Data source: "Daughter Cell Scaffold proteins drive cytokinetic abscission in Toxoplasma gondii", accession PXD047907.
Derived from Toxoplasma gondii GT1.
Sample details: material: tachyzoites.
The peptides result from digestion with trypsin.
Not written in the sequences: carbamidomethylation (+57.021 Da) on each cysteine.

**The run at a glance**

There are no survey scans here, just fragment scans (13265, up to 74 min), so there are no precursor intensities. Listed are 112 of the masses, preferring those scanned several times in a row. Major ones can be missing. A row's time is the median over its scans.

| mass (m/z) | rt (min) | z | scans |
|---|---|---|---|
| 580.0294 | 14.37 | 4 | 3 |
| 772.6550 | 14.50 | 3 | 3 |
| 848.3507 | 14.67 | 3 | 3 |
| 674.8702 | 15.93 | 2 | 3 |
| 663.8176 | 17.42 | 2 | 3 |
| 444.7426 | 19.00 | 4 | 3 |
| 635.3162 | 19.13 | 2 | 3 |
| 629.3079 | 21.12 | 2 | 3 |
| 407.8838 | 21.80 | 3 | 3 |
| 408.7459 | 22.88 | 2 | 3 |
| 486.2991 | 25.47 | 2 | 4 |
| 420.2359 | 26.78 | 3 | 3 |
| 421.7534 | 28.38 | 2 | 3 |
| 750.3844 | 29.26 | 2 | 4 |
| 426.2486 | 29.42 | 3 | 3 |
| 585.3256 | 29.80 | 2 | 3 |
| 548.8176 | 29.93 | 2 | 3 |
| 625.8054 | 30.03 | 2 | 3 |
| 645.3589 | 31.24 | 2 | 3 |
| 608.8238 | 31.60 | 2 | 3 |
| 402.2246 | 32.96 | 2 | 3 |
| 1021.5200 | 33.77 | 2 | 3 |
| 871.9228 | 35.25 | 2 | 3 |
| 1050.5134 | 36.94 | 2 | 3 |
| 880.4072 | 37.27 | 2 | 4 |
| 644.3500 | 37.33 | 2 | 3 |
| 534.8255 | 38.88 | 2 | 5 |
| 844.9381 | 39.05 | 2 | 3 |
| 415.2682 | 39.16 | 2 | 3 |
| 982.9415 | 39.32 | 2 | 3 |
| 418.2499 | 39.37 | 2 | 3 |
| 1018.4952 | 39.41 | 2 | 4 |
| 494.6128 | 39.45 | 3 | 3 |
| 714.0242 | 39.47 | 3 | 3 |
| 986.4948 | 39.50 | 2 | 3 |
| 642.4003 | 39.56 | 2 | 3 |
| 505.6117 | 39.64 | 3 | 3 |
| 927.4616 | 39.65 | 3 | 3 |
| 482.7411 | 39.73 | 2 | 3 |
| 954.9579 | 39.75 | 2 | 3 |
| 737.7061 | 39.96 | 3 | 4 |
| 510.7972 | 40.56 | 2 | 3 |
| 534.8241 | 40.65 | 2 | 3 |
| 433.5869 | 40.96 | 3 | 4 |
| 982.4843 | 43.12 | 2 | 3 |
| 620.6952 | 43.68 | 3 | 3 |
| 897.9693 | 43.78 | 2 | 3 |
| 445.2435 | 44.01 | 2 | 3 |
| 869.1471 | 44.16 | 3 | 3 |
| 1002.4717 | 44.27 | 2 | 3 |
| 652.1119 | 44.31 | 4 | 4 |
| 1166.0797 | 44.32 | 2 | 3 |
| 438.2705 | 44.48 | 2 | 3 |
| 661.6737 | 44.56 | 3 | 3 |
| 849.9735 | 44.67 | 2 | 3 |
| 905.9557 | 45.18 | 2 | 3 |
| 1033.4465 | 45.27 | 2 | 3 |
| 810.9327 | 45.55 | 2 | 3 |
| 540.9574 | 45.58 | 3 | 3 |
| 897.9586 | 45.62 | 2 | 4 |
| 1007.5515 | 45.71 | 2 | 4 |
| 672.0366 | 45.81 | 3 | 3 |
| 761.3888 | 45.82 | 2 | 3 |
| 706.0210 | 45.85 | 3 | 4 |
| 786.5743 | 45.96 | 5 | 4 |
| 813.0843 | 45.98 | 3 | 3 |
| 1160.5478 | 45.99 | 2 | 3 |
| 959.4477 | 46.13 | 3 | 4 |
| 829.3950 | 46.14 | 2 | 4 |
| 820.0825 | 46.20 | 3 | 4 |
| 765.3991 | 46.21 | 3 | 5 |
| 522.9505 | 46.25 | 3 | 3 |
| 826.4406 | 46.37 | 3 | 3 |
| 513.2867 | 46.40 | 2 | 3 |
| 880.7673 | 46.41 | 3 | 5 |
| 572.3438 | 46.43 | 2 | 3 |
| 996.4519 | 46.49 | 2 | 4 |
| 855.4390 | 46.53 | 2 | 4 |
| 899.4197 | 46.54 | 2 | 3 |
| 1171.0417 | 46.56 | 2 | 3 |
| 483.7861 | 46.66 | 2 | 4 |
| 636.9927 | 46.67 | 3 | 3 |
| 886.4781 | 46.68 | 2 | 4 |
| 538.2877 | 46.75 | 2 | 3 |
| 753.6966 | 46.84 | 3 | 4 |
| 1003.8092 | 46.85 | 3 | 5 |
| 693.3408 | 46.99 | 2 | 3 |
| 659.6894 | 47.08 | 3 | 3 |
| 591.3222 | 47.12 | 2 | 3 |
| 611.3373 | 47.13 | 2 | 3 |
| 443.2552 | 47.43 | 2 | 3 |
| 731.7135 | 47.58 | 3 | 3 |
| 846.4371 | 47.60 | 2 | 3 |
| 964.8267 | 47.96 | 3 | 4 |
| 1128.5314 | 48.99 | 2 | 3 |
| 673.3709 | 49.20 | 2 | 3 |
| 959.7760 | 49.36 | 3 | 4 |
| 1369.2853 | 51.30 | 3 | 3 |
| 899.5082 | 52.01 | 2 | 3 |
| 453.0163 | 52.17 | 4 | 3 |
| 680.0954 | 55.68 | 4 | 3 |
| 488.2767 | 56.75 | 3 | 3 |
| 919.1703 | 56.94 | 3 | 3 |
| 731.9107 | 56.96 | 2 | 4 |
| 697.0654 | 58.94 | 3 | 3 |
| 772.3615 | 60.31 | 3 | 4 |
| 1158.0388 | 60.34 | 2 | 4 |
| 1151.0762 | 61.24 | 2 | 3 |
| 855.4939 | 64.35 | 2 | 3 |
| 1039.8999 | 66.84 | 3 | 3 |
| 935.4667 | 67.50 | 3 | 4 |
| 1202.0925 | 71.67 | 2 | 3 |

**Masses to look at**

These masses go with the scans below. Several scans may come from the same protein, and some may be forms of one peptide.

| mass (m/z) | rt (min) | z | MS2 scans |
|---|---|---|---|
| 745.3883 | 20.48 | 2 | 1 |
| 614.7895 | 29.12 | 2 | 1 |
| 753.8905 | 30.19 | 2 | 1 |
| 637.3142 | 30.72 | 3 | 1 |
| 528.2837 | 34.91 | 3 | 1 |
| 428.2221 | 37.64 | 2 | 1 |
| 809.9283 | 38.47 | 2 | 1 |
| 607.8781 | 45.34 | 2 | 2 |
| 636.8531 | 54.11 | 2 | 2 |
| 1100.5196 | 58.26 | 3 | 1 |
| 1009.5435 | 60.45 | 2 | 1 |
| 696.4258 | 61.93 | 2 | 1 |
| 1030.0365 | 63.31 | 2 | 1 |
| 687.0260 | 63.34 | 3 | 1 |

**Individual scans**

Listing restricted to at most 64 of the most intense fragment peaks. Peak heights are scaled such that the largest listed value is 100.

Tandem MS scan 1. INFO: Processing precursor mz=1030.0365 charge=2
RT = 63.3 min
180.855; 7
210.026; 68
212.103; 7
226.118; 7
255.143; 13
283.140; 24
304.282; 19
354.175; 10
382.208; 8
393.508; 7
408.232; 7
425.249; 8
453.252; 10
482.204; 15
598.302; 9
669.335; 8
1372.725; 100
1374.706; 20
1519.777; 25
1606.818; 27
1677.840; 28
Best candidate: GGPAVASFPSTSLFALFFSR (prob. 0.90)
Ion assignments: 1372.725 y(12)+, 1519.777 y(13)+, 1606.818 y(14)+, 1677.840 y(15)+, 212.103 b(3)+, 283.140 b(4)+, 382.208 b(5)+, 453.252 b(6)+, 669.335 b(8)-H2O+, 255.143 a(4)+, 425.249 a(6)+, 226.118 int(GPA)

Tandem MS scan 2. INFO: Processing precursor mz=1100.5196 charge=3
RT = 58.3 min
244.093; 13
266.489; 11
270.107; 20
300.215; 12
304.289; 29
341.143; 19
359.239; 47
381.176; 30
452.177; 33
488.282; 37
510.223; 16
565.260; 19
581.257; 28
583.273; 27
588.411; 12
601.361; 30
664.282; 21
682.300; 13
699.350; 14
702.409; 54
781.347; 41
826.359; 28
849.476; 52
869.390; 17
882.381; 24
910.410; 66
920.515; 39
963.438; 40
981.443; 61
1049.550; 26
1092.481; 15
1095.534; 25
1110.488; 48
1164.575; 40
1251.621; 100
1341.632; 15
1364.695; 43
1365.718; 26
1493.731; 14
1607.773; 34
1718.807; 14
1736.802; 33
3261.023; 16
Best candidate: AEPPADEATVEPGDALENELSDEAFTLEALR (prob. 0.99)
Ion assignments: 359.239 y(3)+, 488.282 y(4)+, 601.361 y(5)+, 702.409 y(6)+, 849.476 y(7)+, 920.515 y(8)+, 1049.550 y(9)+, 1164.575 y(10)+, 1251.621 y(11)+, 1364.695 y(12)+, 1493.731 y(13)+, 1607.773 y(14)+, 1736.802 y(15)+, 1095.534 y(20)++, 581.257 b(6)+, 781.347 b(8)+, 882.381 b(9)+, 981.443 b(10)+, 1110.488 b(11)+, 1718.807 y(15)-H2O+, 963.438 b(10)-H2O+, 1092.481 b(11)-H2O+, 270.107 int(PGD), 341.143 int(PGDA), 381.176 int(PPAD)

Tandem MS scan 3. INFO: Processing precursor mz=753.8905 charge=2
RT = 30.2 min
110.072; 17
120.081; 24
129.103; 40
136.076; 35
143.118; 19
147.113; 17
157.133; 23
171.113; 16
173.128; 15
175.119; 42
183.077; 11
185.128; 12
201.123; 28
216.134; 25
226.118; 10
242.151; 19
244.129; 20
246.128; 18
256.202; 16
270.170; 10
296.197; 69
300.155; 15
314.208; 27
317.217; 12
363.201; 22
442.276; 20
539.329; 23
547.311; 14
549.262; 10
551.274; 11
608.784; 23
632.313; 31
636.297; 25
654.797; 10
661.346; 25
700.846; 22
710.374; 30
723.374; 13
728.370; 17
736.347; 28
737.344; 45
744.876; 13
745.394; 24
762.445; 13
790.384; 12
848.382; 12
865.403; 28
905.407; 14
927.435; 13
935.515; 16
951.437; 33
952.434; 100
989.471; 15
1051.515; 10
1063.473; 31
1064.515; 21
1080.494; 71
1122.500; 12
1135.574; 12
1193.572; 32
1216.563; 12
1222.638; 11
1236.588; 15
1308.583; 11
Best candidate: LSLLQSQTSADSTR (prob. 0.99)
Ion assignments: 175.119 y(1)+, 363.201 y(3)+, 549.262 y(5)+, 636.297 y(6)+, 737.344 y(7)+, 865.403 y(8)+, 952.434 y(9)+, 1080.494 y(10)+, 1193.572 y(11)+, 201.123 b(2)+, 314.208 b(3)+, 848.382 y(8)-NH3+, 1063.473 y(10)-NH3+, 296.197 b(3)-H2O+, 173.128 a(2)+

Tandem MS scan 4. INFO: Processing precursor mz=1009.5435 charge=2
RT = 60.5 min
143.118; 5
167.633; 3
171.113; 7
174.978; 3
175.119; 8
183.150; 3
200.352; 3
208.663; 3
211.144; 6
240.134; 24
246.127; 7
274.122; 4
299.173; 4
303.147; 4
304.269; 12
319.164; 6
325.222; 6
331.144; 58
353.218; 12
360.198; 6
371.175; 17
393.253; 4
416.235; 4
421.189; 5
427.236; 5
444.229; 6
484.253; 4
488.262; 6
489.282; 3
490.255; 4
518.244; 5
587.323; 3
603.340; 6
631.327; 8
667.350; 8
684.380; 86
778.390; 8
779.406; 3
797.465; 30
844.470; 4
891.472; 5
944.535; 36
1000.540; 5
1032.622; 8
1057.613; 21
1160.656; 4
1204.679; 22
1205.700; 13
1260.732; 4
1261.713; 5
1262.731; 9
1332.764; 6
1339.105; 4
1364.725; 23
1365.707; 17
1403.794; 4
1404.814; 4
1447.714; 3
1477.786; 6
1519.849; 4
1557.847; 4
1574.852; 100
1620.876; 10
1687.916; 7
Best candidate: AVCLPLCFLFLPVQGQR (prob. 0.99)
Ion assignments: 175.119 y(1)+, 360.198 y(3)+, 488.262 y(4)+, 587.323 y(5)+, 684.380 y(6)+, 797.465 y(7)+, 944.535 y(8)+, 1057.613 y(9)+, 1204.679 y(10)+, 1364.725 y(11)+, 1477.786 y(12)+, 1574.852 y(13)+, 1687.916 y(14)+, 844.470 y(14)++, 171.113 b(2)+, 331.144 b(3)+, 444.229 b(4)+, 667.350 y(6)-NH3+, 1557.847 y(13)-NH3+, 779.406 y(13)-NH3++, 143.118 a(2)+, 303.147 a(3)+, 416.235 a(4)+, 1000.540 p-H2O++, 183.150 int(LP-CO), 211.144 int(LP), 246.127 int(CL-CO), 274.122 int(CL), 371.175 int(CLP), 421.189 int(LCF), 518.244 int(PLCF), 631.327 int(PLCFL), 778.390 int(PLCFLF)

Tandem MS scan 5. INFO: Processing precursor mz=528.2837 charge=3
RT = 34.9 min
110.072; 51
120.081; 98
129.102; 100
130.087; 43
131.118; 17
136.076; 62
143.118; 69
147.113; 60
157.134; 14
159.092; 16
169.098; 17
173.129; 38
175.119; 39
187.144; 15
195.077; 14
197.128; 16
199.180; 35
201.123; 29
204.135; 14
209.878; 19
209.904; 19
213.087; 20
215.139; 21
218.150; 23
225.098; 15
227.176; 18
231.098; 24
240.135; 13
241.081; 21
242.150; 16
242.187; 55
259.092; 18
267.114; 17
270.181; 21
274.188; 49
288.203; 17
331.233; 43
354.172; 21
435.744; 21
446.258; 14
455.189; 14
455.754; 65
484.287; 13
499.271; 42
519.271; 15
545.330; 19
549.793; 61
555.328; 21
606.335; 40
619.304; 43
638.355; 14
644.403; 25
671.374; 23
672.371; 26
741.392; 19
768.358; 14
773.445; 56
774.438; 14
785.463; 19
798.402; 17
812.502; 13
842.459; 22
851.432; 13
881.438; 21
Best candidate: EELLTSHEVVDLAK (prob. 0.99)
Ion assignments: 147.113 y(1)+, 218.150 y(2)+, 331.233 y(3)+, 446.258 y(4)+, 545.330 y(5)+, 644.403 y(6)+, 773.445 y(7)+, 455.754 y(8)++, 499.271 y(9)++, 549.793 y(10)++, 606.335 y(11)++, 259.092 b(2)+, 129.102 y(1)-H2O+, 130.087 y(1)-NH3+, 201.123 y(2)-NH3+, 241.081 b(2)-H2O+, 354.172 b(3)-H2O+, 231.098 a(2)+, 455.189 int(TSHE), 110.072 immonium H

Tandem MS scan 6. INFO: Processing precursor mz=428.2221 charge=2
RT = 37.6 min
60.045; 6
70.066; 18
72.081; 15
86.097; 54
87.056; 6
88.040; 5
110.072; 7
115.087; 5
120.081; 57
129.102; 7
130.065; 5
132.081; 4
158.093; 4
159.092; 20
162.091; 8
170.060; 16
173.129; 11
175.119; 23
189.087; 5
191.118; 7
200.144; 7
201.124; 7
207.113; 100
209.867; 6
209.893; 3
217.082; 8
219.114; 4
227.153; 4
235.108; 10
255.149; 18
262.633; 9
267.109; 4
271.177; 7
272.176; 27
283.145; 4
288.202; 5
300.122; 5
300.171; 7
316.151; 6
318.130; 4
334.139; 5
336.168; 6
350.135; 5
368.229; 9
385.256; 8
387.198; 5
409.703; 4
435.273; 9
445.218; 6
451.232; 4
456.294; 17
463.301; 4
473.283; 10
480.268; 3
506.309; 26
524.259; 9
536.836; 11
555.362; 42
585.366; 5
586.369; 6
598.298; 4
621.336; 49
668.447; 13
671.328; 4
Best candidate: SFDAFLR (prob. 0.99)
Ion assignments: 175.119 y(1)+, 288.202 y(2)+, 435.273 y(3)+, 506.309 y(4)+, 621.336 y(5)+, 235.108 b(2)+, 350.135 b(3)+, 158.093 y(1)-NH3+, 271.177 y(2)-NH3+, 60.045 a(1)+, 207.113 a(2)+, 191.118 int(AF-CO), 219.114 int(AF), 334.139 int(FDA), 86.097 immonium L/I, 88.040 immonium D, 120.081 immonium F

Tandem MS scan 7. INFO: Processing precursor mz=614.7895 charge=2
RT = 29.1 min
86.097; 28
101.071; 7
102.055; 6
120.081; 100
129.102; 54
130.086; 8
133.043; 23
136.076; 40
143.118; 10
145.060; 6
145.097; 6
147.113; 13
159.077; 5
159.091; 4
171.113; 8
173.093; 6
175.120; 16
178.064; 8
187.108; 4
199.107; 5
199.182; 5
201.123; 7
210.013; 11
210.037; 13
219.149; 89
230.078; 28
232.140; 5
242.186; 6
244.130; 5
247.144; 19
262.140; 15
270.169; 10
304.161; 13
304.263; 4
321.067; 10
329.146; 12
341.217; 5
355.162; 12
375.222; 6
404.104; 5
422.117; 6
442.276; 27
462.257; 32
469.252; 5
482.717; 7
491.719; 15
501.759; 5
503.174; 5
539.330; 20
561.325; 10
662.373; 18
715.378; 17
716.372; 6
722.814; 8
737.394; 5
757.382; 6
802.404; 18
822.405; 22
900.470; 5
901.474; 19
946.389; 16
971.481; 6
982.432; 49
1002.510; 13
Best candidate: FVCCTVSLDK (prob. 0.99)
Ion assignments: 147.113 y(1)+, 262.140 y(2)+, 375.222 y(3)+, 462.257 y(4)+, 561.325 y(5)+, 662.373 y(6)+, 822.405 y(7)+, 982.432 y(8)+, 491.719 y(8)++, 247.144 b(2)+, 129.102 y(1)-H2O+, 130.086 y(1)-NH3+, 244.130 y(2)-H2O+, 482.717 y(8)-H2O++, 219.149 a(2)+, 187.108 int(VS), 201.123 int(TV), 321.067 int(CC), 404.104 int(CCT-H2O), 422.117 int(CCT), 86.097 immonium L/I, 120.081 immonium F, 133.043 immonium C(cam)

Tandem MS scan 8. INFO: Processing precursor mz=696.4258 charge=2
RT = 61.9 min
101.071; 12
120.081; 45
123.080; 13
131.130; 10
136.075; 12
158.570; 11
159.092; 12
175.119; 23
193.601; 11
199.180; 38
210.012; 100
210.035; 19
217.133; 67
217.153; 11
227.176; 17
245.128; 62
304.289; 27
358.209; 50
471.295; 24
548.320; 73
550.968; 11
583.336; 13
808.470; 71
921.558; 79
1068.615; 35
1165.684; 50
Best candidate: LLPFLLFPLYR (prob. 0.99)
Ion assignments: 175.119 y(1)+, 548.320 y(4)+, 808.470 y(6)+, 921.558 y(7)+, 1068.615 y(8)+, 1165.684 y(9)+, 583.336 y(9)++, 227.176 b(2)+, 471.295 b(4)+, 199.180 a(2)+, 217.133 int(PF-CO), 245.128 int(PF), 358.209 int(LPF), 120.081 immonium F, 136.075 immonium Y

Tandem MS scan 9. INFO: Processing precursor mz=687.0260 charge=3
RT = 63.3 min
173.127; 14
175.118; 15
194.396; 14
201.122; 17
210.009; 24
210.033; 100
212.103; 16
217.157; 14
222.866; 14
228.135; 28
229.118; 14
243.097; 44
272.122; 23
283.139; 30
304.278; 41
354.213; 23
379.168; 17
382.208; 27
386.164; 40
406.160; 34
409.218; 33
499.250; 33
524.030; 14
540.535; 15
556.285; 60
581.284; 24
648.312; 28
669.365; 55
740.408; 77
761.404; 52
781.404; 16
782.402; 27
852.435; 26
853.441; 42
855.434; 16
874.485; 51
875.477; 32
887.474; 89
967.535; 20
Same neutral mass as scan 1, at another charge and at about the same time. Recurring here: scan 1's b(3)+, b(4)+ and b(5)+.
Best candidate: GGPAVASFPSTSLFALFFSR (prob. 0.90)
Ion assignments: 175.118 y(1)+, 409.218 y(3)+, 556.285 y(4)+, 669.365 y(5)+, 740.408 y(6)+, 887.474 y(7)+, 212.103 b(3)+, 283.139 b(4)+, 382.208 b(5)+, 354.213 a(5)+

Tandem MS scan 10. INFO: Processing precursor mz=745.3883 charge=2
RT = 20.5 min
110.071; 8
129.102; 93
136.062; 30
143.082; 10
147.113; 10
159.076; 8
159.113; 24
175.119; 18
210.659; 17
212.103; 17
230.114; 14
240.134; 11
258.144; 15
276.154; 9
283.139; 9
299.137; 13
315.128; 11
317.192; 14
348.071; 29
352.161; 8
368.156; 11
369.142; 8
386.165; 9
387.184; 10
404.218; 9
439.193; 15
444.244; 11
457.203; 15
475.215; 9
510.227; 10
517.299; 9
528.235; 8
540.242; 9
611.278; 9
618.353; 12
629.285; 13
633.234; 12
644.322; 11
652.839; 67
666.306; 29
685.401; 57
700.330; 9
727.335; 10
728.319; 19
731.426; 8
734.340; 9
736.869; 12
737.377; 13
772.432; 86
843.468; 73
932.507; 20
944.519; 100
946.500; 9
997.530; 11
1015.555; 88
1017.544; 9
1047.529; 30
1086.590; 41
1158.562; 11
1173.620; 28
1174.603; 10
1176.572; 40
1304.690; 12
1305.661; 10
Best candidate: AASSSAATASPTAVAAR (prob. 0.99)
Ion assignments: 175.119 y(1)+, 317.192 y(3)+, 685.401 y(7)+, 772.432 y(8)+, 843.468 y(9)+, 944.519 y(10)+, 1015.555 y(11)+, 1086.590 y(12)+, 1173.620 y(13)+, 143.082 b(2)+, 230.114 b(3)+, 475.215 b(6)+, 212.103 b(3)-H2O+, 299.137 b(4)-H2O+, 386.165 b(5)-H2O+, 457.203 b(6)-H2O+, 629.285 b(8)-H2O+, 700.330 b(9)-H2O+, 736.869 p-NH3++, 159.076 int(AS), 737.377 p-NH3++ isotope

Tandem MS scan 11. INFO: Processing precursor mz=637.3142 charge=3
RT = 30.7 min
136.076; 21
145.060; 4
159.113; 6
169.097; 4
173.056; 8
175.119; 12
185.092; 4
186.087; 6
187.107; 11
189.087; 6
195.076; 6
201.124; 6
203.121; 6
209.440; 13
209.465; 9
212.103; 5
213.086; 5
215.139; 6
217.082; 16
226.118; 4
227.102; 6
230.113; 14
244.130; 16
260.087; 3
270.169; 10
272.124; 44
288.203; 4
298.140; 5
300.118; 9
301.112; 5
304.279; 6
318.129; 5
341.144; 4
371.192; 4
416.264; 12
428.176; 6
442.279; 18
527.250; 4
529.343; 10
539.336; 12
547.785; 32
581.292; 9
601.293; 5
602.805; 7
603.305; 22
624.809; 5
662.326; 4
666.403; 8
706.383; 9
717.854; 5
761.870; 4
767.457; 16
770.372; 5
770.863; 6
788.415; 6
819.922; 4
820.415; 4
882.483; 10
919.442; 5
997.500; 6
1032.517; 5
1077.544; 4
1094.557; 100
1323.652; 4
Best candidate: DGVVSETQPDDTHIQLR (prob. 0.99)
Ion assignments: 175.119 y(1)+, 288.203 y(2)+, 416.264 y(3)+, 529.343 y(4)+, 666.403 y(5)+, 767.457 y(6)+, 882.483 y(7)+, 997.500 y(8)+, 1094.557 y(9)+, 547.785 y(9)++, 1323.652 y(11)+, 662.326 y(11)++, 770.372 y(13)++, 819.922 y(14)++, 173.056 b(2)+, 272.124 b(3)+, 371.192 b(4)+, 1077.544 y(9)-NH3+, 602.805 y(10)-H2O++, 603.305 y(10)-NH3++, 717.854 y(12)-H2O++, 761.870 y(13)-NH3++, 145.060 a(2)+, 244.130 a(3)+, 159.113 int(VS-CO), 169.097 int(VS-H2O), 185.092 int(PD-CO), 187.107 int(VS), 189.087 int(SE-CO), 212.103 int(TQ-H2O), 213.086 int(PD), 217.082 int(SE), 226.118 int(QP), 230.113 int(TQ), 300.118 int(SET-H2O), 318.129 int(SET), 341.144 int(QPD)

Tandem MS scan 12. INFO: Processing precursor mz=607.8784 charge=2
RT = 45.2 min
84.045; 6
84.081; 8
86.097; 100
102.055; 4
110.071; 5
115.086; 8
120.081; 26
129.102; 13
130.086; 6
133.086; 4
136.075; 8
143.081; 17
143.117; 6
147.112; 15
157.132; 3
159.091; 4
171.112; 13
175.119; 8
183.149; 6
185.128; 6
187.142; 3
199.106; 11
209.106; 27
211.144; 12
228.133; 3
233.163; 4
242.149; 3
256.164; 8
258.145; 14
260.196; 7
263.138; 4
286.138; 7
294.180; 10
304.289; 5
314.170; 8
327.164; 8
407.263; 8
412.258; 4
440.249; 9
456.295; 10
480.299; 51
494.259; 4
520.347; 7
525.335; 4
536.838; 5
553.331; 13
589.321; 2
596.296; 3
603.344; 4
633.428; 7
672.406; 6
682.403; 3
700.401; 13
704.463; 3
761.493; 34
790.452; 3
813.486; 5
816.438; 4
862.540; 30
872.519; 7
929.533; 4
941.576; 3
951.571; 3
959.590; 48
Best candidate: AALPTGALLFIK (prob. 0.99)
Ion assignments: 147.112 y(1)+, 260.196 y(2)+, 407.263 y(3)+, 520.347 y(4)+, 633.428 y(5)+, 704.463 y(6)+, 761.493 y(7)+, 862.540 y(8)+, 959.590 y(9)+, 480.299 y(9)++, 536.838 y(10)++, 143.081 b(2)+, 256.164 b(3)+, 129.102 y(1)-H2O+, 130.086 y(1)-NH3+, 941.576 y(9)-H2O+, 115.086 a(2)+, 157.132 int(AL-CO), 171.112 int(PT-CO), 183.149 int(LP-CO), 185.128 int(AL), 199.106 int(PT), 211.144 int(LP), 242.149 int(GAL), 327.164 int(PTGA), 440.249 int(PTGAL), 553.331 int(PTGALL), 84.081 immonium K-NH3, 86.097 immonium L/I, 120.081 immonium F

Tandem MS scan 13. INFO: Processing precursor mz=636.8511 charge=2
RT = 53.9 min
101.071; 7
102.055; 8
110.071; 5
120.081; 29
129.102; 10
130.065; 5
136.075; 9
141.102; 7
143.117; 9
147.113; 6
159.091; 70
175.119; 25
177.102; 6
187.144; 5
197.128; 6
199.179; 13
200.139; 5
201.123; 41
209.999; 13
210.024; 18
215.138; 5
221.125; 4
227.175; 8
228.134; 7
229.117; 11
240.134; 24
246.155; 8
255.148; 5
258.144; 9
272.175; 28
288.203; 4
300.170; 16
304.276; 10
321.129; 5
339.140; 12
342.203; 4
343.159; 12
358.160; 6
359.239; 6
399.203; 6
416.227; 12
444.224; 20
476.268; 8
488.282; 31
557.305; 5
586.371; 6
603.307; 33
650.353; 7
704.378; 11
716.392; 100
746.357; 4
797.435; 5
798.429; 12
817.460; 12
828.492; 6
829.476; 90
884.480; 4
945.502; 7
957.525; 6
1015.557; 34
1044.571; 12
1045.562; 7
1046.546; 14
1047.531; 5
Best candidate: GSLWILDELAR (prob. 0.99)
Ion assignments: 175.119 y(1)+, 246.155 y(2)+, 359.239 y(3)+, 488.282 y(4)+, 603.307 y(5)+, 716.392 y(6)+, 829.476 y(7)+, 1015.557 y(8)+, 258.144 b(3)+, 444.224 b(4)+, 557.305 b(5)+, 240.134 b(3)-H2O+, 416.227 a(4)+, 199.179 int(IL-CO), 201.123 int(SL), 227.175 int(IL), 272.175 int(LW-CO), 300.170 int(LW), 342.203 int(ILD), 358.160 int(LDE), 102.055 immonium E, 159.091 immonium W
Apparently also in the isolation window: DLNLLLDSLEK, charge 2, m/z 636.86; its peaks: 147.113 y(1)+, 229.117 b(2)+, 343.159 b(3)+, 476.268 y(4)+, 704.378 y(6)+, 797.435 b(7)+, 817.460 y(7)+

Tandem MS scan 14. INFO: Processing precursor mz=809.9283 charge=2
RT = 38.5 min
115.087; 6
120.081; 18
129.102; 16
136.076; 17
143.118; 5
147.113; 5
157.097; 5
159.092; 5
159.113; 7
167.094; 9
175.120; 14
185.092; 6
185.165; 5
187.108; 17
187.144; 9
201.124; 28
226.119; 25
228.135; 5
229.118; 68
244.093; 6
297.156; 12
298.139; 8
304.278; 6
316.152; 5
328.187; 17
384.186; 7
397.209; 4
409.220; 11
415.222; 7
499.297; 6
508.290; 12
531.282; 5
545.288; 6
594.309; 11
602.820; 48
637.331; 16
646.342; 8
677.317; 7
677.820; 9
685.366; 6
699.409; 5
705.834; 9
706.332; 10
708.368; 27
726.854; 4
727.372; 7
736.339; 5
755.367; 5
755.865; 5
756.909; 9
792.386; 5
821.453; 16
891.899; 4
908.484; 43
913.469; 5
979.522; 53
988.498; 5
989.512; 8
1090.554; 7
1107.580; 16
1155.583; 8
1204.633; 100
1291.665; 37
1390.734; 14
Best candidate: VEVSPQASLAEVYAR (prob. 0.99)
Ion assignments: 175.120 y(1)+, 409.220 y(3)+, 508.290 y(4)+, 637.331 y(5)+, 708.368 y(6)+, 821.453 y(7)+, 908.484 y(8)+, 979.522 y(9)+, 1107.580 y(10)+, 1204.633 y(11)+, 602.820 y(11)++, 1291.665 y(12)+, 646.342 y(12)++, 1390.734 y(13)+, 229.118 b(2)+, 328.187 b(3)+, 415.222 b(4)+, 1090.554 y(10)-NH3+, 545.288 y(10)-H2O++, 594.309 y(11)-NH3++, 397.209 b(4)-H2O+, 201.124 a(2)+, 157.097 int(SP-CO), 159.113 int(VS-CO), 185.092 int(SP), 187.108 int(VS), 226.119 int(PQ), 297.156 int(PQA), 298.139 int(EVS-H2O), 316.152 int(EVS), 384.186 int(SPQA), 136.076 immonium Y

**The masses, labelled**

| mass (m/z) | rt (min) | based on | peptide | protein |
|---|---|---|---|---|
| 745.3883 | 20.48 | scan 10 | AASSSAATASPTAVAAR | E3 ubiquitin-protein ligase listerin (S7VP61) |
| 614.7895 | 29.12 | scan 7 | FVCCTVSLDK | NPL4 family protein (A0A125YWP4) |
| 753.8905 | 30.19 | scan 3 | LSLLQSQTSADSTR | E3 ubiquitin-protein ligase listerin (S7VP61) |
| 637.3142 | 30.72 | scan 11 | DGVVSETQPDDTHIQLR | NPL4 family protein (A0A125YWP4) |
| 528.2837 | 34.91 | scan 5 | EELLTSHEVVDLAK | NPL4 family protein (A0A125YWP4) |
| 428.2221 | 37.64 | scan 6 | SFDAFLR | NPL4 family protein (A0A125YWP4) |
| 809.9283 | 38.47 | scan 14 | VEVSPQASLAEVYAR | NPL4 family protein (A0A125YWP4) |
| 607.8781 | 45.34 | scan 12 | AALPTGALLFIK | NPL4 family protein (A0A125YWP4) |
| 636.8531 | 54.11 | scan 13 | GSLWILDELAR | RNA methyltransferase, TrmH family protein (S7V1D0) |
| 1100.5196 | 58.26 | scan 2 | AEPPADEATVEPGDALENELSDEAFTLEALR | E3 ubiquitin-protein ligase listerin (S7VP61) |
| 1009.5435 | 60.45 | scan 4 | AVCLPLCFLFLPVQGQR | E3 ubiquitin-protein ligase listerin (S7VP61) |
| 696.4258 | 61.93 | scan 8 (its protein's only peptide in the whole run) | LLPFLLFPLYR | TTI1 C-terminal TPR domain-containing protein (S7V307) (rests on one peptide) |
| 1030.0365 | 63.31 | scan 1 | GGPAVASFPSTSLFALFFSR | E3 ubiquitin-protein ligase listerin (S7VP61) |
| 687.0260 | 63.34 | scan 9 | GGPAVASFPSTSLFALFFSR | E3 ubiquitin-protein ligase listerin (S7VP61) |

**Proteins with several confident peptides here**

- Scans 1, 2, 3, 4, 9 and 10: 5 peptides of E3 ubiquitin-protein ligase listerin (TGGT1_264860, S7VP61). These scans cover residues 1036-1052, 2246-2265, 2512-2525, 2730-2760 and 2950-2966 of its 3868 residues.
- Scans 5, 6, 7, 11, 12 and 14: 6 peptides of NPL4 family protein (TGGT1_271440, A0A125YWP4). These scans cover residues 18-32, 67-78, 145-151, 292-305, 324-333 and 357-373 of its 502 residues.